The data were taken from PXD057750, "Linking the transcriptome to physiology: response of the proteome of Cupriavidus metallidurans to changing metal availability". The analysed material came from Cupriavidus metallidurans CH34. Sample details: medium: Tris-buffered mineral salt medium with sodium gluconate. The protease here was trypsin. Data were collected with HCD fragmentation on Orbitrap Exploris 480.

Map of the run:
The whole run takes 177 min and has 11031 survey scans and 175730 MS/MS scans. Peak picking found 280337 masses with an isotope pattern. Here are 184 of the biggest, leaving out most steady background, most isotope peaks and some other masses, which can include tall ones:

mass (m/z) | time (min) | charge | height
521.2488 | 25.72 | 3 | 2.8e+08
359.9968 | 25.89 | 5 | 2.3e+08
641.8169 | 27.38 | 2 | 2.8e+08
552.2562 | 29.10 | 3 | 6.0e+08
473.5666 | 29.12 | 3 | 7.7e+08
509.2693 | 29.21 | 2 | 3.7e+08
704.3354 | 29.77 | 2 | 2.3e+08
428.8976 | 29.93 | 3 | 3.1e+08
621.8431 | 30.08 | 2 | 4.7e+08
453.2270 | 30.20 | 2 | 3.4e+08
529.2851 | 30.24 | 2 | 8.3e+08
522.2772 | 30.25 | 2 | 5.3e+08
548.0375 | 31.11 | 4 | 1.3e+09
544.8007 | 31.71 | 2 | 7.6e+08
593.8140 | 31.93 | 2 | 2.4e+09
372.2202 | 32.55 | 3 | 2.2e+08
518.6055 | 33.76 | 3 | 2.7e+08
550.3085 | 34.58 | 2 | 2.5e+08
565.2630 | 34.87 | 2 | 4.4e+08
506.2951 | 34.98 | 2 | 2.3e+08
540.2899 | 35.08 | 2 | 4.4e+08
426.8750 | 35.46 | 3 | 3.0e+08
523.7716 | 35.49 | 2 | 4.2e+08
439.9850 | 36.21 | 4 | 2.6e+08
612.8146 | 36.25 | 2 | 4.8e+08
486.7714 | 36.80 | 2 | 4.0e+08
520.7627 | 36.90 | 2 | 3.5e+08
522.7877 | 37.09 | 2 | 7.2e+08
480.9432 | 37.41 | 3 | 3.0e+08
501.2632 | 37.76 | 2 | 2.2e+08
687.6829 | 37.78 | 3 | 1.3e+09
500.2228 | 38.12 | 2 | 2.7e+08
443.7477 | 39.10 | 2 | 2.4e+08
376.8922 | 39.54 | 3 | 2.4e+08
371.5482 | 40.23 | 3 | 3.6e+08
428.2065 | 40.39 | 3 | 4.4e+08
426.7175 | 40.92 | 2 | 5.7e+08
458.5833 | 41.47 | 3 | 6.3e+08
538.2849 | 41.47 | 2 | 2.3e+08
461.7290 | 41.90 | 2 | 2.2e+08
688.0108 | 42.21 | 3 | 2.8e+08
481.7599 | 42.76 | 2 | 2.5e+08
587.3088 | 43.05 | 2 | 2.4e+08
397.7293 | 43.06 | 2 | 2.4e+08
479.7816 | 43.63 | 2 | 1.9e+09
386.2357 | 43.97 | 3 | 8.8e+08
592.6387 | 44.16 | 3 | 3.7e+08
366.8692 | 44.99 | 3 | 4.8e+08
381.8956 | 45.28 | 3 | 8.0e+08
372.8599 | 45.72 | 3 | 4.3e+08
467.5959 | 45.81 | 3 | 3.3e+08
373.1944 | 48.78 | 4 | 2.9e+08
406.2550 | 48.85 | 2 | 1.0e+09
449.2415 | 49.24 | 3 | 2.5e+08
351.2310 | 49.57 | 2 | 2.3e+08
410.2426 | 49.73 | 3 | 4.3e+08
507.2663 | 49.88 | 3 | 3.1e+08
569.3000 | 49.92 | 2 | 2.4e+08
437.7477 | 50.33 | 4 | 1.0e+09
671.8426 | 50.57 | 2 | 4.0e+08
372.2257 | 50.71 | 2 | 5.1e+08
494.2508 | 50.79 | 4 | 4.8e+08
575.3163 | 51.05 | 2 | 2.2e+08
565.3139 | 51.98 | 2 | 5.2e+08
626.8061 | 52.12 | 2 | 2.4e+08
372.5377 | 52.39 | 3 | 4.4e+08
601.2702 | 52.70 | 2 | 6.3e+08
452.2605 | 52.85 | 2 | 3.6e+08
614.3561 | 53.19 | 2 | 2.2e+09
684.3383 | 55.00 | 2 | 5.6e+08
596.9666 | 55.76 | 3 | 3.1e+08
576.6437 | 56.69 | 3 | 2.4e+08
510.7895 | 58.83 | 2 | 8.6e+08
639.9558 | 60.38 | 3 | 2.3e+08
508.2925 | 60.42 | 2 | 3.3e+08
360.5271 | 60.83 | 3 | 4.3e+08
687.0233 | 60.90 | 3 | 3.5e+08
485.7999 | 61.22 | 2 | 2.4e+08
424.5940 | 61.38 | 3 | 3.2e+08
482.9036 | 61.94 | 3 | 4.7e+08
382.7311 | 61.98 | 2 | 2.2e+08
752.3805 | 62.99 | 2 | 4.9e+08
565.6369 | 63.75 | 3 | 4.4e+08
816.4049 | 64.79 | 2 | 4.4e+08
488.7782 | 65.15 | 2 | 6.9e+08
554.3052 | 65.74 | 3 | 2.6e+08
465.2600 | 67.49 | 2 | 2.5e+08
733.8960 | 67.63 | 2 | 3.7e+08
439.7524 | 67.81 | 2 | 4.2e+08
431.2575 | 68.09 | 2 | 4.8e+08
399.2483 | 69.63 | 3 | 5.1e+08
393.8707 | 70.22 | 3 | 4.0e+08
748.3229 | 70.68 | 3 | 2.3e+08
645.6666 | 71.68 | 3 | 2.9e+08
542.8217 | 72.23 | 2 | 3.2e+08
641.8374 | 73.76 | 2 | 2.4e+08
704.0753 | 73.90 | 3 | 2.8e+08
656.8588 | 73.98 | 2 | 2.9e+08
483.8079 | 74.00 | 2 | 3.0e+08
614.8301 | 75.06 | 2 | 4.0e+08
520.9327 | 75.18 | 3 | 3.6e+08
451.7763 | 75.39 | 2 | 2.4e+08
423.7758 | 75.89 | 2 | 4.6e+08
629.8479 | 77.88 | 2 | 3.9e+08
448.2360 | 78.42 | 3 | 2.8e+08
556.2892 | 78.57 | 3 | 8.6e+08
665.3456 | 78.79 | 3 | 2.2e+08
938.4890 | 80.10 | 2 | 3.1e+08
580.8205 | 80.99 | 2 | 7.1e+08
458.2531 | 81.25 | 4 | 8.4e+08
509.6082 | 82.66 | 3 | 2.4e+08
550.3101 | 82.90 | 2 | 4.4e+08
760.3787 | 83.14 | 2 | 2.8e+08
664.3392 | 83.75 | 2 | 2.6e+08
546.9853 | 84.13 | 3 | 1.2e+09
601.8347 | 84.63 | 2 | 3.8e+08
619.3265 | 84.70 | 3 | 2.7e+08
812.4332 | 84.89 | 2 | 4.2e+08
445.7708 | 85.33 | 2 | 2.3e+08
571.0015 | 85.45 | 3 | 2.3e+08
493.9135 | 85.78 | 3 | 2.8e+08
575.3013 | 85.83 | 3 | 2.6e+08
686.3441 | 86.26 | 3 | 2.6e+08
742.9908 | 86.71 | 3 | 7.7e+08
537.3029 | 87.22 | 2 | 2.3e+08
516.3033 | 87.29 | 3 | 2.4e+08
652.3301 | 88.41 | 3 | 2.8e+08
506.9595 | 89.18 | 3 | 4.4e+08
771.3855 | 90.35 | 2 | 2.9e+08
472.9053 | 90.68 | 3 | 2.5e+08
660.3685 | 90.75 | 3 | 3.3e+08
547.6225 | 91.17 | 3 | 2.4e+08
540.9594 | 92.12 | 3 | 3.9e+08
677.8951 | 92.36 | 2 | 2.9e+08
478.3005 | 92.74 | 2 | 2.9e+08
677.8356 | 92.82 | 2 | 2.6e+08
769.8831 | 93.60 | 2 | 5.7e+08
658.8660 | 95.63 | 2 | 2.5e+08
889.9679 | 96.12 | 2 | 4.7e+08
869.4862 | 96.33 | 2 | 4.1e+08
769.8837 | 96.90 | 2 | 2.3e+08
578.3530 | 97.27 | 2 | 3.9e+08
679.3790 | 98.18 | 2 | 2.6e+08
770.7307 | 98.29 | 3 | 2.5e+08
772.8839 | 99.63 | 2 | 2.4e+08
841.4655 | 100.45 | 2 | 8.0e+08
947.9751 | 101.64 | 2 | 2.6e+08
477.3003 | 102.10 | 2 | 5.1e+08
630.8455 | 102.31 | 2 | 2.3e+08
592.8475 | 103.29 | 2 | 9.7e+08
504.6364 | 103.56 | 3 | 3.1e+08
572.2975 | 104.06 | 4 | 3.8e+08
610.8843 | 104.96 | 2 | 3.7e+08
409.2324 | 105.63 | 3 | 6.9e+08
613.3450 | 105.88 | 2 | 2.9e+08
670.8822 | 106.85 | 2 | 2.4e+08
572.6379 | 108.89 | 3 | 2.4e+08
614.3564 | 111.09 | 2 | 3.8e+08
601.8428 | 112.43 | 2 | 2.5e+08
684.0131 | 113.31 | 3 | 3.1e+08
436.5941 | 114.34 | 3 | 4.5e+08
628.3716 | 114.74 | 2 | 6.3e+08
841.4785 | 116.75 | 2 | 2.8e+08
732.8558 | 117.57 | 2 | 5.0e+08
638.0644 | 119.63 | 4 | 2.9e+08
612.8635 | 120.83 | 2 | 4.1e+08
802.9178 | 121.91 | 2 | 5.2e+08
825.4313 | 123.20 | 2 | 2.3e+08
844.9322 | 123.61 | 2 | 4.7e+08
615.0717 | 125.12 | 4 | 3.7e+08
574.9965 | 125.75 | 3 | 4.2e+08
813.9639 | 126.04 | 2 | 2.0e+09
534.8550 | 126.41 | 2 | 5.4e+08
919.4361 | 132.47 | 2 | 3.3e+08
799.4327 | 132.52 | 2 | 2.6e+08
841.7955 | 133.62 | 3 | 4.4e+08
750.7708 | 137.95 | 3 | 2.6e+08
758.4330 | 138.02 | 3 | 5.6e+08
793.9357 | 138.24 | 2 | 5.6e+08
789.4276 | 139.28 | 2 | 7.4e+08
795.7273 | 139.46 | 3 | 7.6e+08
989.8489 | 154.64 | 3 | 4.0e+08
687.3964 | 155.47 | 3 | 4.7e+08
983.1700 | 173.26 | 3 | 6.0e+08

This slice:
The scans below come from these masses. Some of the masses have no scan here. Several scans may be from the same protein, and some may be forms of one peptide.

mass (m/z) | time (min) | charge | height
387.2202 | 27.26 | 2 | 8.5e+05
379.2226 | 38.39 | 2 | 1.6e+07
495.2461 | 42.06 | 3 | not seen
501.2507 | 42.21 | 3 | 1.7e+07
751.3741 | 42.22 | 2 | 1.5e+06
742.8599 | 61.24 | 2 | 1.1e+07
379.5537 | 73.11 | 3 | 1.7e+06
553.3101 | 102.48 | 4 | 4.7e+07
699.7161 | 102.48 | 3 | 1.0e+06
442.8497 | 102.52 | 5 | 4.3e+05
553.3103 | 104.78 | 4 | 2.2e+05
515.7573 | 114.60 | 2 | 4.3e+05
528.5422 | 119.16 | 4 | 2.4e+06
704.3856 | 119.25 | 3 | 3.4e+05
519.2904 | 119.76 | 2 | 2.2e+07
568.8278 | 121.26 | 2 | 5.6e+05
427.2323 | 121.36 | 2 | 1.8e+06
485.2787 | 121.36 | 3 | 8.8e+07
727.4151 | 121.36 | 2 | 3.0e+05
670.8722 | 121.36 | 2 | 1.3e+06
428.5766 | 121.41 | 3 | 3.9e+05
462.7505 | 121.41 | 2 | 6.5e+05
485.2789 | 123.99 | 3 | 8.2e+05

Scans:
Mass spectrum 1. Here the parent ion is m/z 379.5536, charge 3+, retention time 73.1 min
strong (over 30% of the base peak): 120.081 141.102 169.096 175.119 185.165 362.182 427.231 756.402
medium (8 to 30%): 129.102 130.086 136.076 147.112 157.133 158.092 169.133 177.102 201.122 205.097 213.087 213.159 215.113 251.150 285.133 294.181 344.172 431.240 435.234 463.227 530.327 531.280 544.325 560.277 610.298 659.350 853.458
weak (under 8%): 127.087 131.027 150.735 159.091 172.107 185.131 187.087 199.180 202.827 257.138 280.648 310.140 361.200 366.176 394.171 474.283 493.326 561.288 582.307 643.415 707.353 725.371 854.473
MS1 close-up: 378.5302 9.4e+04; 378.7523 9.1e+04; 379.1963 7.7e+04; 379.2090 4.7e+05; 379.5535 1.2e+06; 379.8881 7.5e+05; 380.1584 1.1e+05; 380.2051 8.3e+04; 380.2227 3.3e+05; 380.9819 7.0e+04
Peak identities:
120.081	imm F
129.102	y1-H2O
130.086	y1-NH3
147.112	y1
185.165	a2
213.159	b2
294.181	y2
310.140	internal-PPD
366.176	internal-DLH
427.231	y7²⁺
431.240	y3
463.227	internal-PDLH
544.325	y4
610.298	internal-PDLHF
659.350	y5
707.353	internal-PPDLHF
756.402	y6
853.458	y7
Top candidate: VIAPPDLHFK
Certainty: 99%
Other possibilities: none

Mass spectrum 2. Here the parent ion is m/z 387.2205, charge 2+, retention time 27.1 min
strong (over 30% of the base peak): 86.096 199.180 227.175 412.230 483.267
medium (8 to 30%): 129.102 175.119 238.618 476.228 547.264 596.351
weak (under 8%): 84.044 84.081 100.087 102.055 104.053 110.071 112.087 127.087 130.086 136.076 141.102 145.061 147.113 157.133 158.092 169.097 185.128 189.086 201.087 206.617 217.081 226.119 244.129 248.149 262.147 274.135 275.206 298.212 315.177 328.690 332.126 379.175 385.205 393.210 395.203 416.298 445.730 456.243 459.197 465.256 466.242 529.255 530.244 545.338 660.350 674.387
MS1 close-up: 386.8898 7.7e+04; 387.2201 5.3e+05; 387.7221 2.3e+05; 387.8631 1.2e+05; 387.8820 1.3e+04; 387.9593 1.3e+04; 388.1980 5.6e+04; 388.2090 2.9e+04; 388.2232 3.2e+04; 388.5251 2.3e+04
Peak identities:
86.096	imm L/I
104.053	imm M
112.087	imm R-NH3
141.102	internal-AP-CO
157.133	internal-LA-CO
158.092	y1-NH3
169.097	internal-AP
175.119	y1
185.128	internal-LA
199.180	a2
206.617	y4-CH4SO²⁺
226.119	internal-APG
227.175	b2
238.618	y4²⁺
274.135	y5²⁺
298.212	b3
315.177	y3-CH4SO
379.175	y3
412.230	y4-CH4SO
459.197	y4-NH3
476.228	y4
483.267	y5-CH4SO
530.244	y5-NH3
547.264	y5
596.351	y6-CH4SO
660.350	y6
Top candidate: ILAPGM(+15.99)R
Certainty: 99%
Other possibilities: none

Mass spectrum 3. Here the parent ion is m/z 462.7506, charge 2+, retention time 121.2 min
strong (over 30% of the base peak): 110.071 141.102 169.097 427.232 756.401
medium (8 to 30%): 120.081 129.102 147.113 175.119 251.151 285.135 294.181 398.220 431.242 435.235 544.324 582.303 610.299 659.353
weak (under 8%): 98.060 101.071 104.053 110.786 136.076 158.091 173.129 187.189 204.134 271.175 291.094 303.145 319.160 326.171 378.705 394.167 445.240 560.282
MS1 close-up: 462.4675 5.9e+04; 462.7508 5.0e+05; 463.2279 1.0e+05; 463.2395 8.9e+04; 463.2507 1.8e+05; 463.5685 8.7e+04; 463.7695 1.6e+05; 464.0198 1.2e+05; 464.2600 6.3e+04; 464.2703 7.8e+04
Compared with scan 1, the neutral mass is about 212.15 Da lighter. The peaks in common include scan 1's y1, y2, y3, y4, y5, y6 and y7²⁺.
Peak identities:
110.071	imm H
120.081	imm F
129.102	y1-H2O
141.102	a2
147.113	y1
169.097	b2
251.151	internal-LH
285.135	internal-HF
294.181	y2
326.171	internal-PDL
378.705	y6²⁺
398.220	internal-LHF
427.232	y7²⁺
431.242	y3
544.324	y4
560.282	internal-PPDLH
610.299	internal-PDLHF
659.353	y5
756.401	y6
Top candidate: APPDLHFK
Certainty: 99%
Other possibilities: none

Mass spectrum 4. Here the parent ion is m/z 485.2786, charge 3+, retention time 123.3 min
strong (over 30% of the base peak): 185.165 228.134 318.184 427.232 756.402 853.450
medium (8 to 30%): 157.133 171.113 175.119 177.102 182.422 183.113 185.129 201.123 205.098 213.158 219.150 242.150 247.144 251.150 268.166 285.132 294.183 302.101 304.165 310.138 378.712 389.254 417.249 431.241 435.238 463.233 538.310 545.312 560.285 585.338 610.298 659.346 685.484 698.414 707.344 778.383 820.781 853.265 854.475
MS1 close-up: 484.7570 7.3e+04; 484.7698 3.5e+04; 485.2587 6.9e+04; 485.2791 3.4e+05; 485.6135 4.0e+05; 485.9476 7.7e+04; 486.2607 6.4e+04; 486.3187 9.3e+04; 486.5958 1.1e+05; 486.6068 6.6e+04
Relative to scan 1, this peptide measures about 317.17 Da heavier. Shared peaks include that scan's y2, y3, y5, y6, y7 and y7²⁺.
Peak identities:
171.113	b2
294.183	y2
304.165	internal-GFV
310.138	internal-PPD
318.184	b3
378.712	y6²⁺
389.254	a4
417.249	b4
427.232	y7²⁺
431.241	y3
463.233	internal-PDLH
560.285	internal-PPDLH
610.298	internal-PDLHF
659.346	y5
698.414	b7
756.402	y6
853.450	y7
Top candidate: LGFVIAPPDLHFK
Certainty: 99%
Other possibilities: none

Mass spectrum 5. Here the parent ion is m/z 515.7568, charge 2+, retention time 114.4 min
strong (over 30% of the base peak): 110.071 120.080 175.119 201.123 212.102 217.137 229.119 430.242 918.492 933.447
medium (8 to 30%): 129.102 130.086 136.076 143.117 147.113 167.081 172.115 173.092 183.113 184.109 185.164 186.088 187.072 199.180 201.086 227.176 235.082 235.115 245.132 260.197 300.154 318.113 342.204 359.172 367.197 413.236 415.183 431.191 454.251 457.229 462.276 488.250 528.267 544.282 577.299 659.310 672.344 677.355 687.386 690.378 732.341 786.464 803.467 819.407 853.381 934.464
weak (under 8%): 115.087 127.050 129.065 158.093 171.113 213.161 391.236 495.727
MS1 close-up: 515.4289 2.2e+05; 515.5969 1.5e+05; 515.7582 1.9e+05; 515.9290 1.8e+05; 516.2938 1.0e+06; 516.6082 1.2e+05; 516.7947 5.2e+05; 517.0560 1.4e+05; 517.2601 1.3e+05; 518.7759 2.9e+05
Peak identities:
120.080	imm F
158.093	y1-NH3
175.119	y1
184.109	a2
212.102	b2
359.172	b3
430.242	y4
544.282	y5
672.344	y6
819.407	y7
933.447	y8
Top candidate: PNFQNPTGR
Certainty: 99%
Other possibilities: none

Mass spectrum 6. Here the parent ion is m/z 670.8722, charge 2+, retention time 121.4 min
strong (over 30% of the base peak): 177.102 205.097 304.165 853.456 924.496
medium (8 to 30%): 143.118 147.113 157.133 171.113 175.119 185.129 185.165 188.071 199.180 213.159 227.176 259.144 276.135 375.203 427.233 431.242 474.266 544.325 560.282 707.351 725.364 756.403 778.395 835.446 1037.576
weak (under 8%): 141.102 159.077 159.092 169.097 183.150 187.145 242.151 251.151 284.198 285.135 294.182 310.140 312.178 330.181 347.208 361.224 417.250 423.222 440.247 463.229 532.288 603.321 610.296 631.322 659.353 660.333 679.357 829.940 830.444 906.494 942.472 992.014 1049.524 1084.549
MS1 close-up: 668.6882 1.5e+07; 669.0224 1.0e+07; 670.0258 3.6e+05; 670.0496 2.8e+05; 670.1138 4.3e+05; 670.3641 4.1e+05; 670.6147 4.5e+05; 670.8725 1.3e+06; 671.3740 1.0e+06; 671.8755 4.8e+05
Against scan 4, this peptide measures about 113.08 Da lighter. Shared peaks include that scan's y2, y3, y5, y6, y7 and y7²⁺. Shifted by that mass: that scan's b3 to 205.097 (b2 here), b4 to 304.165 (b3 here).
Peak identities:
141.102	internal-AP-CO
147.113	y1
157.133	internal-IA-CO
169.097	internal-AP
177.102	a2
185.129	internal-IA
185.165	internal-VI-CO
205.097	b2
213.159	internal-VI
251.151	internal-LH
284.198	internal-VIA
285.135	internal-HF
294.182	y2
304.165	b3
310.140	internal-PPD
417.250	b4
423.222	internal-PPDL
427.233	y7²⁺
431.242	y3
463.229	internal-PDLH
544.325	y4
560.282	internal-PPDLH
610.296	internal-PDLHF
659.353	y5
707.351	internal-PPDLHF
756.403	y6
835.446	y7-H2O
853.456	y7
906.494	y8-H2O
924.496	y8
1037.576	y9
Top candidate: GFVIAPPDLHFK
Certainty: 99%
Other possibilities: none

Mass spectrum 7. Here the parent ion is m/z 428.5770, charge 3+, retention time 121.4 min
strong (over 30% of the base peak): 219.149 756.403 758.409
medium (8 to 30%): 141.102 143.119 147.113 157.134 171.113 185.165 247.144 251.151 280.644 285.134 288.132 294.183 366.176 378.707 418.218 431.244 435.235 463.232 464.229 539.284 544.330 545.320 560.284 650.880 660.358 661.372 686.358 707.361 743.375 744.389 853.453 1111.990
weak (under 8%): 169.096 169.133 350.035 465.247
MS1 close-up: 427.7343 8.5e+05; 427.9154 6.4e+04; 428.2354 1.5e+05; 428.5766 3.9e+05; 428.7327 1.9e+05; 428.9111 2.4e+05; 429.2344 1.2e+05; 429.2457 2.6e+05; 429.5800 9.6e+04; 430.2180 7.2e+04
Against scan 6, this peptide measures about 57.02 Da lighter. Shared peaks include that scan's y1, y2, y3, y4, y6 and y7. Moved by the same mass: that scan's b3 to 247.144 (b2 here).
Peak identities:
141.102	internal-AP-CO
147.113	y1
169.096	internal-AP
219.149	a2
247.144	b2
251.151	internal-LH
285.134	internal-HF
294.183	y2
366.176	internal-DLH
378.707	y6²⁺
431.244	y3
463.232	internal-PDLH
544.330	y4
560.284	internal-PPDLH
756.403	y6
853.453	y7
Top candidate: FVIAPPDLHFK
Certainty: 99%
Other possibilities: none

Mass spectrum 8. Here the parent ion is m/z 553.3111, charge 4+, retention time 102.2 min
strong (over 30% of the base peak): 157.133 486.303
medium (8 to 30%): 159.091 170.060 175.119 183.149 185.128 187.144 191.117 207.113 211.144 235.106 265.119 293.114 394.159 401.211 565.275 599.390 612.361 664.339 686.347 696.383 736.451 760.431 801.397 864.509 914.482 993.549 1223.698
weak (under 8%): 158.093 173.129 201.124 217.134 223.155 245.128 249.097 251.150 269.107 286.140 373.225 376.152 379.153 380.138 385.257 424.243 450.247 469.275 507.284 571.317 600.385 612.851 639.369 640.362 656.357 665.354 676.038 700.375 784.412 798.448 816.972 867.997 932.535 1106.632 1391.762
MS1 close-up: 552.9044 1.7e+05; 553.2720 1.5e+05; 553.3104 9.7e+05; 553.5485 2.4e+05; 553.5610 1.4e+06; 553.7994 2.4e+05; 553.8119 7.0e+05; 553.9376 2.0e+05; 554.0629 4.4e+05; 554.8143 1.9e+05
Peak identities:
157.133	a2
158.093	y1-NH3
175.119	y1
183.149	internal-IP-CO
185.128	b2
207.113	internal-AY-CO
211.144	internal-IP
223.155	internal-HI-CO
235.106	internal-AY
251.150	internal-HI
265.119	internal-YE-CO
286.140	internal-DGL
293.114	internal-YE
376.152	internal-YET-H2O
394.159	internal-YET
424.243	y7-NH3²⁺
469.275	y4-NH3
486.303	y4
507.284	y13³⁺
599.390	y5
665.354	b12-NH3²⁺
676.038	y17³⁺
696.383	y12²⁺
736.451	y6
760.431	y13²⁺
816.972	y14²⁺
864.509	y7
993.549	y8
1106.632	y9
1391.762	y12
Top candidate: IAYETIKDGLLEQHIPTIR
Certainty: 99%
Other possibilities: none

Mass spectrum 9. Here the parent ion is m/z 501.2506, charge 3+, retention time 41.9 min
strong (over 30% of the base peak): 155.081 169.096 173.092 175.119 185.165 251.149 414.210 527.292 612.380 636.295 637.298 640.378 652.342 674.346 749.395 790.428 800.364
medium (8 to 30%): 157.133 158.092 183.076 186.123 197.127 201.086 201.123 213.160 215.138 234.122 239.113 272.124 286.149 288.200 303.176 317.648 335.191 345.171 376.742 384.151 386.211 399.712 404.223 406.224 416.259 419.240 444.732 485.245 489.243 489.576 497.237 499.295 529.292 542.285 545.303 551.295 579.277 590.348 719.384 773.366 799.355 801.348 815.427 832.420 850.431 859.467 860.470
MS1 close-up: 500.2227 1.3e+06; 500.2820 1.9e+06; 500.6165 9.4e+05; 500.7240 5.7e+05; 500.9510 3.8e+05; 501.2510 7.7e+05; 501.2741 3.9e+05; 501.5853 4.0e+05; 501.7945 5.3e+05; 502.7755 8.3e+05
Peak identities:
158.092	y1-NH3
175.119	y1
183.076	b2-NH3
286.149	y2-NH3
303.176	y2
317.648	b6-H2O²⁺
384.151	b4-H2O
386.211	y3-H2O
404.223	y3
485.245	y8-H2O²⁺
497.237	b5-H2O
542.285	y9-NH3²⁺
551.295	y4
652.342	y5
749.395	y6
832.420	y7-H2O
850.431	y7
Top candidate: QASDLHTPTFTQR
Certainty: 99%
Other possibilities: none
Another precursor seems to contribute: EAYGC(+57.02)MIR [z=2] - b2 201.086, y2 288.200, y3 419.240, y4 579.277, y5 636.295, y6 799.355

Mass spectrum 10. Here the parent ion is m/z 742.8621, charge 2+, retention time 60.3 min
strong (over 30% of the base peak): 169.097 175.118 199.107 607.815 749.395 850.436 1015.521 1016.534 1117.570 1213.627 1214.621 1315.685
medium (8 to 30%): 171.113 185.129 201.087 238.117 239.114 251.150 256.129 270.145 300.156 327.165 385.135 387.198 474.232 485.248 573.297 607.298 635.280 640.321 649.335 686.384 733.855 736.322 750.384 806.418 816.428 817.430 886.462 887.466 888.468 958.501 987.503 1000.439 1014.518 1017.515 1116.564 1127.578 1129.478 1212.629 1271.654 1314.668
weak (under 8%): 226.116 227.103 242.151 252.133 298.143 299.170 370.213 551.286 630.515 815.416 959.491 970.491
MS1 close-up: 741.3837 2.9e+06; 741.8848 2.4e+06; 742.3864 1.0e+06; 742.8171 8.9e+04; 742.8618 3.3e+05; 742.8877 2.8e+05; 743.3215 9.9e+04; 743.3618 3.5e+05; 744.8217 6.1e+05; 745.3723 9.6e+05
Relative to scan 9, the neutral mass is about 17.02 Da lighter. The peaks in common include that scan's y1, y4, y6 and y7.
Peak identities:
175.118	y1
300.156	internal-TPT
385.135	b4
387.198	y3-NH3
485.248	y8-H2O²⁺
551.286	y4
635.280	b6
733.855	parent-H2O²⁺
736.322	b7
749.395	y6
850.436	y7
970.491	y8-NH3
987.503	y8
Top candidate: (-17.03)-QASDLHTPTFTQR
Certainty: 99%
Other possibilities: none
Another precursor seems to contribute: APTPTGAAELVSPDR [z=2] - b2 169.097, b3 270.145, y4 474.232, y5 573.297, y6 686.384, y8 886.462, y10 1014.518

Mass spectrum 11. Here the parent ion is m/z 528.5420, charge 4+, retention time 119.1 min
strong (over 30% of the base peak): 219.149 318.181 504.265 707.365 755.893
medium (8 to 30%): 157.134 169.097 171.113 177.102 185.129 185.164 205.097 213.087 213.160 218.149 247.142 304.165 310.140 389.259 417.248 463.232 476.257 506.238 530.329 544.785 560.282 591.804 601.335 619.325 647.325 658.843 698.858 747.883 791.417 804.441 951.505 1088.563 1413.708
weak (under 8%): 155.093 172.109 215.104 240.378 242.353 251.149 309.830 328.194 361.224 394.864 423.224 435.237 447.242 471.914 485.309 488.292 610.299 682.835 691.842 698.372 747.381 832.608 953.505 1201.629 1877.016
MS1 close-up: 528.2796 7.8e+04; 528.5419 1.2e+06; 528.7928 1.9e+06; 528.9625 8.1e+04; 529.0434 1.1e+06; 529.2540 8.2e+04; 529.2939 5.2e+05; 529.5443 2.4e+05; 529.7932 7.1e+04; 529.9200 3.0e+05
Against scan 4, this peptide measures about 657.32 Da heavier. Recurring here: scan 4's b2, b3 and b4. Shifted by that mass, divided by the ion's charge: scan 4's y2 to 951.505 (y7 here), y3 to 1088.563 (y8 here), y6 to 1413.708 (y11 here), y6²⁺ to 707.365 (y11²⁺ here), y7²⁺ to 755.893 (y12²⁺ here).
Peak identities:
157.134	internal-IA-CO
169.097	internal-AP
171.113	b2
177.102	internal-GF-CO
185.129	internal-IA
185.164	internal-VI-CO
205.097	internal-GF
213.087	internal-PD
213.160	internal-VI
218.149	y2
219.149	internal-FV-CO
247.142	internal-FV
251.149	internal-LH
304.165	internal-GFV
310.140	internal-PPD
318.181	b3
417.248	b4
423.224	internal-PPDL
463.232	internal-PDLH
471.914	y11³⁺
476.257	y7²⁺
504.265	y12³⁺
506.238	y4
530.329	b5
544.785	y8²⁺
560.282	internal-PPDLH
601.335	y9²⁺
610.299	internal-PDLHF
619.325	y5
658.843	y10²⁺
698.372	y11-H2O²⁺
698.858	y11-NH3²⁺
707.365	y11²⁺
747.381	y12-NH3²⁺
747.883	y12-NH3²⁺ isotope
755.893	y12²⁺
791.417	y13²⁺
804.441	y6
951.505	y7
1088.563	y8
1413.708	y11
Top candidate: LGFVIAPPDLHFK(+57.02)LC(+57.02)QAK
Certainty: 90%
Other possibilities: none

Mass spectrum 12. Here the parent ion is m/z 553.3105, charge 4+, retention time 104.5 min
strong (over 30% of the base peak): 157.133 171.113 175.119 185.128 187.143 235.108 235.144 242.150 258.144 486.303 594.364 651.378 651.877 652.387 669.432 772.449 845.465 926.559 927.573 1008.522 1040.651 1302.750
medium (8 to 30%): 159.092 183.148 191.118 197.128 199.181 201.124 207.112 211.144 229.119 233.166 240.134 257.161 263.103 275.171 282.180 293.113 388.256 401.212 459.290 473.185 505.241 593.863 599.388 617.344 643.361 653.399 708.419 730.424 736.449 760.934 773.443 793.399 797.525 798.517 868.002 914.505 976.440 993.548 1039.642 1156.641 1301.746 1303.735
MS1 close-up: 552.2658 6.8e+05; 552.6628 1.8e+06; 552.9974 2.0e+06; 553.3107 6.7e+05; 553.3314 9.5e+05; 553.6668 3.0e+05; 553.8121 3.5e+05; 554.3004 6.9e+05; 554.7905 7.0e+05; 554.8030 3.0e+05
Same precursor as scan 8, but 2 min later. Shared peaks include that scan's b2, y1, y4, y5, y6 and y8.
Peak identities:
157.133	a2
175.119	y1
185.128	b2
235.144	y4-NH3²⁺
486.303	y4
599.388	y5
736.449	y6
993.548	y8
Top candidate: IAYETIKDGLLEQHIPTIR
Certainty: 90%
Other possibilities: none

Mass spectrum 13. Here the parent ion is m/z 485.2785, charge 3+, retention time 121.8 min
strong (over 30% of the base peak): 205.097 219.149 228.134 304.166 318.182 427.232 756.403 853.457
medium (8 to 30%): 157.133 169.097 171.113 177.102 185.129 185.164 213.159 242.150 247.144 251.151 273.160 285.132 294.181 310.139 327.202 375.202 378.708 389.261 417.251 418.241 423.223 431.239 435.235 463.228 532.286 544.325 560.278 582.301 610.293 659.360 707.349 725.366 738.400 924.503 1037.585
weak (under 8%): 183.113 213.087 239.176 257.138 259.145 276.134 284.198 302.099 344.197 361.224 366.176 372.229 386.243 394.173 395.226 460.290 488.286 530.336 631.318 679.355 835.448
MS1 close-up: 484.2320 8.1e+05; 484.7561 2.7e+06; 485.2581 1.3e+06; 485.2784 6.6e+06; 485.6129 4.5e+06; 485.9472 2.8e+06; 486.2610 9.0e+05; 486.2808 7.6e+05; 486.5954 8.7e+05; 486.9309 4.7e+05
The same precursor as scan 4, but 2 min earlier. The peaks in common include scan 4's b4, y2, y3, y5, y6, y6²⁺, y7 and y7²⁺.
Peak identities:
157.133	internal-IA-CO
169.097	internal-AP
171.113	b2
177.102	internal-GF-CO
185.129	internal-IA
185.164	internal-VI-CO
205.097	internal-GF
213.087	internal-PD
213.159	internal-VI
219.149	internal-FV-CO
247.144	internal-FV
251.151	internal-LH
284.198	internal-VIA
294.181	y2
304.166	internal-GFV
310.139	internal-PPD
318.182	b3
366.176	internal-DLH
378.708	y6²⁺
417.251	b4
423.223	internal-PPDL
427.232	y7²⁺
431.239	y3
463.228	internal-PDLH
530.336	b5
544.325	y4
659.360	y5
707.349	internal-PPDLHF
738.400	y6-H2O
756.403	y6
835.448	y7-H2O
853.457	y7
924.503	y8
1037.585	y9
Top candidate: LGFVIAPPDLHFK
Certainty: 99%
Other possibilities: none

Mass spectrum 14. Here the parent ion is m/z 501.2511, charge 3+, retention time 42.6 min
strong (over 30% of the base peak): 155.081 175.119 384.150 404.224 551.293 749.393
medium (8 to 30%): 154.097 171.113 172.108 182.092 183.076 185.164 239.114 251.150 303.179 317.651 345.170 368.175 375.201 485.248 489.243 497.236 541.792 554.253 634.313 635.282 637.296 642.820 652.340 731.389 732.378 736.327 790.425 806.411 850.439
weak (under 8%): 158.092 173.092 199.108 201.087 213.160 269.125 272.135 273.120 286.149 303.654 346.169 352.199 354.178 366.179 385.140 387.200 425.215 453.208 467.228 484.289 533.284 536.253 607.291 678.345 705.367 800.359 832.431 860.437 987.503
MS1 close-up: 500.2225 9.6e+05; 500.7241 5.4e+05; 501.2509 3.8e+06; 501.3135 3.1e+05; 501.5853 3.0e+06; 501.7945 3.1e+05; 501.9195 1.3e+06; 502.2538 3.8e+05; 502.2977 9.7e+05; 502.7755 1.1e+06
Same precursor as scan 9. The peaks in common include scan 9's y1, y2, y3, y4, y5, y6 and y7.
Peak identities:
158.092	y1-NH3
171.113	internal-TP-CO
172.108	a2
175.119	y1
182.092	b2-H2O
183.076	b2-NH3
199.108	internal-TP
239.114	internal-HT
251.150	internal-LH
269.125	b3-H2O
286.149	y2-NH3
303.179	y2
317.651	b6-H2O²⁺
352.199	internal-LHT
366.179	internal-DLH
368.175	b7-H2O²⁺
375.201	y6²⁺
384.150	b4-H2O
387.200	y3-NH3
404.224	y3
453.208	internal-SDLH
467.228	b9-H2O²⁺
485.248	y8-H2O²⁺
497.236	b5-H2O
533.284	y4-H2O
541.792	y9-H2O²⁺
551.293	y4
635.282	b6-NH3
642.820	y11-H2O²⁺
652.340	y5
731.389	y6-H2O
736.327	b7-NH3
749.393	y6
832.431	y7-H2O
850.439	y7
987.503	y8
Top candidate: QASDLHTPTFTQR
Certainty: 99%
Other possibilities: none

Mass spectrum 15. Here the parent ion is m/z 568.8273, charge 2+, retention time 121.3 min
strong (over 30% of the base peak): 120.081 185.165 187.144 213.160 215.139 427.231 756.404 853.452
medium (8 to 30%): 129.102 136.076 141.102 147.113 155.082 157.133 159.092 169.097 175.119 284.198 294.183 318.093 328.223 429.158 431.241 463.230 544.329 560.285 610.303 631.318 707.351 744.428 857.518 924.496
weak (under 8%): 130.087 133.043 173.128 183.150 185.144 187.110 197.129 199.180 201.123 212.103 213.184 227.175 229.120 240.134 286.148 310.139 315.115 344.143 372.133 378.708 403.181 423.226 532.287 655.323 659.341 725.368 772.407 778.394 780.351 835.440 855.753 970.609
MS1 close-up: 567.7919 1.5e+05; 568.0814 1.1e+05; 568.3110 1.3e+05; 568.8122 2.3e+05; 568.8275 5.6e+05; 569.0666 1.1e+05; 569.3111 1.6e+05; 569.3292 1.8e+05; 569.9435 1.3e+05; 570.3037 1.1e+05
Same neutral mass as scan 1, at another charge, but 48 min later. The peaks in common include scan 1's b2, y1, y2, y3, y4, y6, y7 and y7²⁺.
Peak identities:
120.081	imm F
129.102	y1-H2O
130.087	y1-NH3
141.102	internal-AP-CO
147.113	y1
169.097	internal-AP
185.165	a2
201.123	internal-DL-CO
213.160	b2
229.120	internal-DL
284.198	b3
294.183	y2
310.139	internal-PPD
378.708	y6²⁺
423.226	internal-PPDL
427.231	y7²⁺
431.241	y3
463.230	internal-PDLH
544.329	y4
560.285	internal-PPDLH
610.303	internal-PDLHF
707.351	internal-PPDLHF
756.404	y6
835.440	y7-H2O
853.452	y7
924.496	y8
Top candidate: VIAPPDLHFK
Certainty: 99%
Other possibilities: none

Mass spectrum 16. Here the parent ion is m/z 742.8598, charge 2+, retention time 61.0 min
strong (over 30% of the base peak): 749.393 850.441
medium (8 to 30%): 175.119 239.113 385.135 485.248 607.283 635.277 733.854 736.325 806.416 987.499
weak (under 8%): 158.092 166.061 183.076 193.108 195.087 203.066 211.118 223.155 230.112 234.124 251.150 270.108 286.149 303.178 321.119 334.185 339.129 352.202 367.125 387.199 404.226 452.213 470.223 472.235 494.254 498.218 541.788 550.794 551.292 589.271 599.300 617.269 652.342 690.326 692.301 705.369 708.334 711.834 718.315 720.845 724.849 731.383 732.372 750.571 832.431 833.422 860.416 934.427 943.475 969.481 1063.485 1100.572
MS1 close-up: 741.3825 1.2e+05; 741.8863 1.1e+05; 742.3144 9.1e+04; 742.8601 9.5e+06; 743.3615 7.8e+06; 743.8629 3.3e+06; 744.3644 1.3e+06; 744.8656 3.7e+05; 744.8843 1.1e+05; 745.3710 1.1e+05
Same precursor as scan 10. Recurring here: that scan's b4, b6, b7, y1, y4, y6, y7 and y8.
Peak identities:
158.092	y1-NH3
175.119	y1
183.076	b2
203.066	internal-SD
211.118	internal-HT-CO
223.155	internal-LH-CO
230.112	internal-TQ
239.113	internal-HT
251.150	internal-LH
270.108	b3
286.149	y2-NH3
303.178	y2
367.125	b4-H2O
385.135	b4
387.199	y3-NH3
404.226	y3
470.223	a5
485.248	y8-H2O²⁺
494.254	y8²⁺
498.218	b5
541.788	y9-H2O²⁺
550.794	y9²⁺
551.292	y4
599.300	y10-H2O²⁺
607.283	a6
617.269	b6-H2O
635.277	b6
652.342	y5
708.334	a7
718.315	b7-H2O
731.383	y6-H2O
732.372	y6-NH3
733.854	parent-H2O²⁺
736.325	b7
749.393	y6
832.431	y7-H2O
833.422	y7-NH3
850.441	y7
934.427	b9
969.481	y8-H2O
987.499	y8
1063.485	b10-H2O
1100.572	y9
Top candidate: (-17.03)-QASDLHTPTFTQR
Certainty: 99%
Other possibilities: none

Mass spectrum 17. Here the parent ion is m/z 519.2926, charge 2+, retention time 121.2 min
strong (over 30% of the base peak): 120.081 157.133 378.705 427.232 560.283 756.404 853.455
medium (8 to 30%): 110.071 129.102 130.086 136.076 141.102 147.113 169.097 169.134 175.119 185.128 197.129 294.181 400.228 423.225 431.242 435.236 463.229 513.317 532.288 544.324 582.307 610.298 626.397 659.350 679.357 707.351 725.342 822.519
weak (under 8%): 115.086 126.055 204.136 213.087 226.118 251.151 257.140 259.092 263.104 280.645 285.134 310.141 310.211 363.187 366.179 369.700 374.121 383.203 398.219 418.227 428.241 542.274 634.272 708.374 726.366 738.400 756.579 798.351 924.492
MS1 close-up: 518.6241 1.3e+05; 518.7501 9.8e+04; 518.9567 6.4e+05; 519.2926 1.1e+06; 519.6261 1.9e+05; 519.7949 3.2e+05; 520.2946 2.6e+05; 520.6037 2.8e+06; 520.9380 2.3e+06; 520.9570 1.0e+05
Against scan 1, this peptide measures about 99.07 Da lighter. The peaks in common include scan 1's y1, y2, y3, y4, y5, y6, y7 and y7²⁺.
Peak identities:
110.071	imm H
120.081	imm F
129.102	y1-H2O
130.086	y1-NH3
141.102	internal-AP-CO
147.113	y1
157.133	a2
169.097	internal-AP
185.128	b2
213.087	internal-PD
251.151	internal-LH
257.140	internal-HF-CO
285.134	internal-HF
294.181	y2
310.141	internal-PPD
366.179	internal-DLH
369.700	y6-H2O²⁺
378.705	y6²⁺
398.219	internal-LHF
418.227	y7-H2O²⁺
423.225	internal-PPDL
427.232	y7²⁺
431.242	y3
463.229	internal-PDLH
544.324	y4
560.283	internal-PPDLH
610.298	internal-PDLHF
659.350	y5
707.351	internal-PPDLHF
738.400	y6-H2O
756.404	y6
853.455	y7
924.492	y8
Top candidate: IAPPDLHFK
Certainty: 99%
Other possibilities: none

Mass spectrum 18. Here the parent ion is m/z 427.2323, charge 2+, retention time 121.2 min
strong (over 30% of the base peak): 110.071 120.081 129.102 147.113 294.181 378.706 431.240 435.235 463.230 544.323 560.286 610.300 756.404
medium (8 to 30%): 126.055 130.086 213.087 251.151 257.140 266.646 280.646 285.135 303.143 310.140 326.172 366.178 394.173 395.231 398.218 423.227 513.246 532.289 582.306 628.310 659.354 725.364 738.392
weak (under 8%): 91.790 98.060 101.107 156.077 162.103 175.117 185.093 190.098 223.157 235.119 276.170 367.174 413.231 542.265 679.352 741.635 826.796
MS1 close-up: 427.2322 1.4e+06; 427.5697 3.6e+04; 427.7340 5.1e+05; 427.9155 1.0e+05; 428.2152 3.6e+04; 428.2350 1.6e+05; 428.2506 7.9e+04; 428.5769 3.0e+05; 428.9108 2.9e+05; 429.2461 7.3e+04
Against scan 3, this peptide measures about 71.04 Da lighter. The peaks in common include that scan's y1, y2, y3, y4, y5, y6 and y6²⁺.
Peak identities:
101.107	imm K
110.071	imm H
120.081	imm F
129.102	y1-H2O
130.086	y1-NH3
147.113	y1
185.093	internal-PD-CO
213.087	internal-PD
223.157	internal-LH-CO
251.151	internal-LH
257.140	internal-HF-CO
276.170	y2-H2O
280.646	b5²⁺
285.135	internal-HF
294.181	y2
310.140	b3
326.172	internal-PDL
366.178	internal-DLH
378.706	y6²⁺
395.231	a4
398.218	internal-LHF
413.231	y3-H2O
423.227	b4
431.240	y3
463.230	internal-PDLH
513.246	internal-DLHF
532.289	a5
544.323	y4
560.286	b5
610.300	internal-PDLHF
659.354	y5
738.392	y6-H2O
756.404	y6
Top candidate: PPDLHFK
Certainty: 99%
Other possibilities: none

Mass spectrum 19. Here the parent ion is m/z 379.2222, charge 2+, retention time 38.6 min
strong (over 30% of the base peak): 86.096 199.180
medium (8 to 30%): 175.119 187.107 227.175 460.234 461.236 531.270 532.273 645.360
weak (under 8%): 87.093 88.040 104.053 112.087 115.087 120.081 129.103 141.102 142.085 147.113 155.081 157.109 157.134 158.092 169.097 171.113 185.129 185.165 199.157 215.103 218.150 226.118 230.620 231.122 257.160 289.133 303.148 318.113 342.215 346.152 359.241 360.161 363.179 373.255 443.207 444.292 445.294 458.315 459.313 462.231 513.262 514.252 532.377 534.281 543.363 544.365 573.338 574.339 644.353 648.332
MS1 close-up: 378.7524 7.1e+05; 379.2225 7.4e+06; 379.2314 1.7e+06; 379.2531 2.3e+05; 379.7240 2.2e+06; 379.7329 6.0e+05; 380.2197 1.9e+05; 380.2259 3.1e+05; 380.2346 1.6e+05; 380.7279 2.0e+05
Compared with scan 2, the neutral mass is about 16.00 Da lighter. Recurring here: that scan's b2 and y1. Shifted by that mass, divided by the ion's charge: that scan's y3 to 363.179, y4 to 460.234, y4²⁺ to 230.620, y5 to 531.270, y6 to 644.353.
Peak identities:
86.096	imm L/I
104.053	imm M
112.087	imm R-NH3
141.102	internal-AP-CO
155.081	internal-PG
157.109	y1-H2O
157.134	internal-LA-CO
158.092	y1-NH3
169.097	internal-AP
175.119	y1
185.129	internal-LA
199.180	a2
226.118	internal-APG
227.175	b2
230.620	y4²⁺
289.133	y2-NH3
346.152	y3-NH3
363.179	y3
443.207	y4-NH3
460.234	y4
531.270	y5
644.353	y6
Top candidate: ILAPGMR
Certainty: 99%
Other possibilities: none

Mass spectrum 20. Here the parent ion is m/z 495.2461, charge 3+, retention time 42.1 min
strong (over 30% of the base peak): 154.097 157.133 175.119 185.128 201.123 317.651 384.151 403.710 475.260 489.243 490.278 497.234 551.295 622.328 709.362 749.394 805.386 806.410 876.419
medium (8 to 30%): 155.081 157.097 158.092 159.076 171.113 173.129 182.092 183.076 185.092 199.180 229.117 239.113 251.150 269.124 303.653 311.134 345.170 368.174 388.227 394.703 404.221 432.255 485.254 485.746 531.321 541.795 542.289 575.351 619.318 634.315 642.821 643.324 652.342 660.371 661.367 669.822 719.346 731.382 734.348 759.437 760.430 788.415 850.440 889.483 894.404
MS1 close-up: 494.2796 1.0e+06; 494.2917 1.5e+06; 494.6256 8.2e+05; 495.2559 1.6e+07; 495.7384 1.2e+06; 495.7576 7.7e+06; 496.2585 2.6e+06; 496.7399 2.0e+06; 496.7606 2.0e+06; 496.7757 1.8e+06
Peak identities:
158.092	y1-NH3
175.119	y1
182.092	b2-H2O
183.076	b2-NH3
269.124	b3-H2O
317.651	b6-H2O²⁺
368.174	b7²⁺
384.151	b4-H2O
404.221	y3
485.254	y8²⁺
489.243	parent-H2O³⁺
497.234	b5-H2O
541.795	y9²⁺
551.295	y4
634.315	y11-NH3²⁺
642.821	y11²⁺
643.324	y11²⁺ isotope
652.342	y5
669.822	y12-NH3²⁺
731.382	y6-H2O
749.394	y6
Top candidate: QASDLHT(-18.01)PTFTQR
Certainty: 35%
Other possibilities: QASD(-18.01)LHTPTFTQR - 20%; QAS(-18.01)DLHTPTFTQR - 10%; another sequence or form - 35%

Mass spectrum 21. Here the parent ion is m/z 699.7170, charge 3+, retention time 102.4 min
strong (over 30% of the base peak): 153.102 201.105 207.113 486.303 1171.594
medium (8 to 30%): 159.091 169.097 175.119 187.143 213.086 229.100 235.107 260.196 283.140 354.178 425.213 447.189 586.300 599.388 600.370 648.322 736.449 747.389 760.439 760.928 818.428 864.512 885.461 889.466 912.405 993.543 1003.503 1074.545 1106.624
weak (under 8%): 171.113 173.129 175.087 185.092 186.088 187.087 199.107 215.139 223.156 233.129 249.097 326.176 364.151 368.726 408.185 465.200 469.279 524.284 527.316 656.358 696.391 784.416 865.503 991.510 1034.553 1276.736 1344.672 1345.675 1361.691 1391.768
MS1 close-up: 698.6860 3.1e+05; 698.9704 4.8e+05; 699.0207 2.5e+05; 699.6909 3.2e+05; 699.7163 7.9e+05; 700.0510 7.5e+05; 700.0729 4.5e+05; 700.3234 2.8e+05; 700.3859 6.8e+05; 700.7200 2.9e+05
Compared with scan 12, the neutral mass is about 113.08 Da lighter. The peaks in common include scan 12's y1, y4, y5, y6 and y8.
Peak identities:
171.113	internal-GL
175.119	y1
187.143	internal-TI-CO
199.107	internal-PT
207.113	a2
215.139	internal-TI
235.107	b2
364.151	b3
368.726	y6²⁺
447.189	b4-H2O
465.200	b4
469.279	y4-NH3
486.303	y4
599.388	y5
696.391	y12²⁺
736.449	y6
760.439	y13²⁺
864.512	y7
991.510	b9
993.543	y8
1106.624	y9
1276.736	y11
1344.672	b12-NH3
1345.675	b12-NH3 isotope
1361.691	b12
1391.768	y12
Top candidate: AYETIKDGLLEQHIPTIR
Certainty: 99%
Other possibilities: none

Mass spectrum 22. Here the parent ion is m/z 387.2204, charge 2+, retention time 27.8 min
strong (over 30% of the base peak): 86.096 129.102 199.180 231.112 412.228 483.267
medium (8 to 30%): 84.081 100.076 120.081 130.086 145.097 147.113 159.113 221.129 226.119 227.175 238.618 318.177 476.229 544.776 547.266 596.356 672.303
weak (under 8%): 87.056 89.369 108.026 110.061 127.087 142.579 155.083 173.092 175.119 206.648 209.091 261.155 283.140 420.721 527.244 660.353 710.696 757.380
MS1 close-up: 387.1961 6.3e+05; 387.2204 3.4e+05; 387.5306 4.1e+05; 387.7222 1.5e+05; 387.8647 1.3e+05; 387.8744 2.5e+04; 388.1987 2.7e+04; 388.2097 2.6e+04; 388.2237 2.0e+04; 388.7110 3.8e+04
The same precursor as scan 2. The peaks in common include that scan's b2, y1, y4, y4²⁺, y5 and y6.
Peak identities:
86.096	imm L/I
175.119	y1
199.180	a2
226.119	internal-APG
227.175	b2
238.618	y4²⁺
412.228	y4-CH4SO
476.229	y4
483.267	y5-CH4SO
547.266	y5
596.356	y6-CH4SO
660.353	y6
Top candidate: ILAPGM(+15.99)R
Certainty: 98%
Other possibilities: none

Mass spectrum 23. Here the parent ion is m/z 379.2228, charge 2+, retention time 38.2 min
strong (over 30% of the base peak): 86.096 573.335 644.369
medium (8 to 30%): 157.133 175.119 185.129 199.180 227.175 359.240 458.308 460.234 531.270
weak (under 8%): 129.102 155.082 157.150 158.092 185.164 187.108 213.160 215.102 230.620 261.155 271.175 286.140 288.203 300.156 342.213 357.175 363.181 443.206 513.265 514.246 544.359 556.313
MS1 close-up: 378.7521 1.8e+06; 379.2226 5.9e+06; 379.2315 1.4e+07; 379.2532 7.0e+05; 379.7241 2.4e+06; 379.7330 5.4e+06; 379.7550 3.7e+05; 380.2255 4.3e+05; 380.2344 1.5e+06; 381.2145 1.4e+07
The same precursor as scan 19 and at about the same time. The peaks in common include scan 19's b2, y1, y3, y4, y4²⁺ and y5.
Peak identities:
86.096	imm L/I
155.082	internal-PG
157.133	internal-LA-CO
158.092	y1-NH3
175.119	y1
185.129	internal-LA
199.180	a2
227.175	b2
230.620	y4²⁺
363.181	y3
443.206	y4-NH3
460.234	y4
514.246	y5-NH3
531.270	y5
Top candidate: ILAPGMR
Certainty: 95%
Other possibilities: none

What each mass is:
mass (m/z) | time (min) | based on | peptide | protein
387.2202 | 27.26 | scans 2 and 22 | ILAPGM(+15.99)R | Aminotransferase family protein (Q1LKD6)
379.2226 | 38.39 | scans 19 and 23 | ILAPGMR | Aminotransferase family protein (Q1LKD6)
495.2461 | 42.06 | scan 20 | QASDLHT(-18.01)PTFTQR (only a guess) | Aminotransferase family protein (Q1LKD6), if the peptide is right
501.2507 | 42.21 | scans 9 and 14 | QASDLHTPTFTQR | Aminotransferase family protein (Q1LKD6)
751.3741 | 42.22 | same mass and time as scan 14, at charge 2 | QASDLHTPTFTQR | Aminotransferase family protein (Q1LKD6)
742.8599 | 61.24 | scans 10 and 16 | (-17.03)-QASDLHTPTFTQR | Aminotransferase family protein (Q1LKD6)
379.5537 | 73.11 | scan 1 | VIAPPDLHFK | Aminotransferase family protein (Q1LKD6)
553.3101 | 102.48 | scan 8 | IAYETIKDGLLEQHIPTIR | Aminotransferase family protein (Q1LKD6)
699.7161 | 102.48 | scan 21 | AYETIKDGLLEQHIPTIR | Aminotransferase family protein (Q1LKD6)
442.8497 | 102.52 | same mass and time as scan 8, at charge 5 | IAYETIKDGLLEQHIPTIR | Aminotransferase family protein (Q1LKD6)
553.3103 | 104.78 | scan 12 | IAYETIKDGLLEQHIPTIR | Aminotransferase family protein (Q1LKD6)
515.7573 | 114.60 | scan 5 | PNFQNPTGR | Aminotransferase family protein (Q1LKD6)
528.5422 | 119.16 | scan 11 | LGFVIAPPDLHFK(+57.02)LC(+57.02)QAK | Aminotransferase family protein (Q1LKD6)
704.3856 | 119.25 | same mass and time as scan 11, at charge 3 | LGFVIAPPDLHFK(+57.02)LC(+57.02)QAK | Aminotransferase family protein (Q1LKD6)
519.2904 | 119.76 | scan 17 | IAPPDLHFK | Aminotransferase family protein (Q1LKD6)
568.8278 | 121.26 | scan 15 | VIAPPDLHFK | Aminotransferase family protein (Q1LKD6)
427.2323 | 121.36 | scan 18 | PPDLHFK | Aminotransferase family protein (Q1LKD6)
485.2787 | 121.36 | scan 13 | LGFVIAPPDLHFK | Aminotransferase family protein (Q1LKD6)
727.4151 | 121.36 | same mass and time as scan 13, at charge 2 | LGFVIAPPDLHFK | Aminotransferase family protein (Q1LKD6)
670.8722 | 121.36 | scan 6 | GFVIAPPDLHFK | Aminotransferase family protein (Q1LKD6)
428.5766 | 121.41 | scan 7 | FVIAPPDLHFK | Aminotransferase family protein (Q1LKD6)
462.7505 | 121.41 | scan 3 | APPDLHFK | Aminotransferase family protein (Q1LKD6)
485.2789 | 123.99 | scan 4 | LGFVIAPPDLHFK | Aminotransferase family protein (Q1LKD6)

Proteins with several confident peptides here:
- Scans 1, 2, 3, 4, 5, 6, 7, 8, 9, 10, 11, 12, 13, 14, 15, 16, 17, 18, 19, 21, 22 and 23: 13 peptides of Aminotransferase family protein (Rmet_2513, Q1LKD6). These scans cover residues 173-181 and 238-294 of its 404 residues. Scan 20 may belong here too.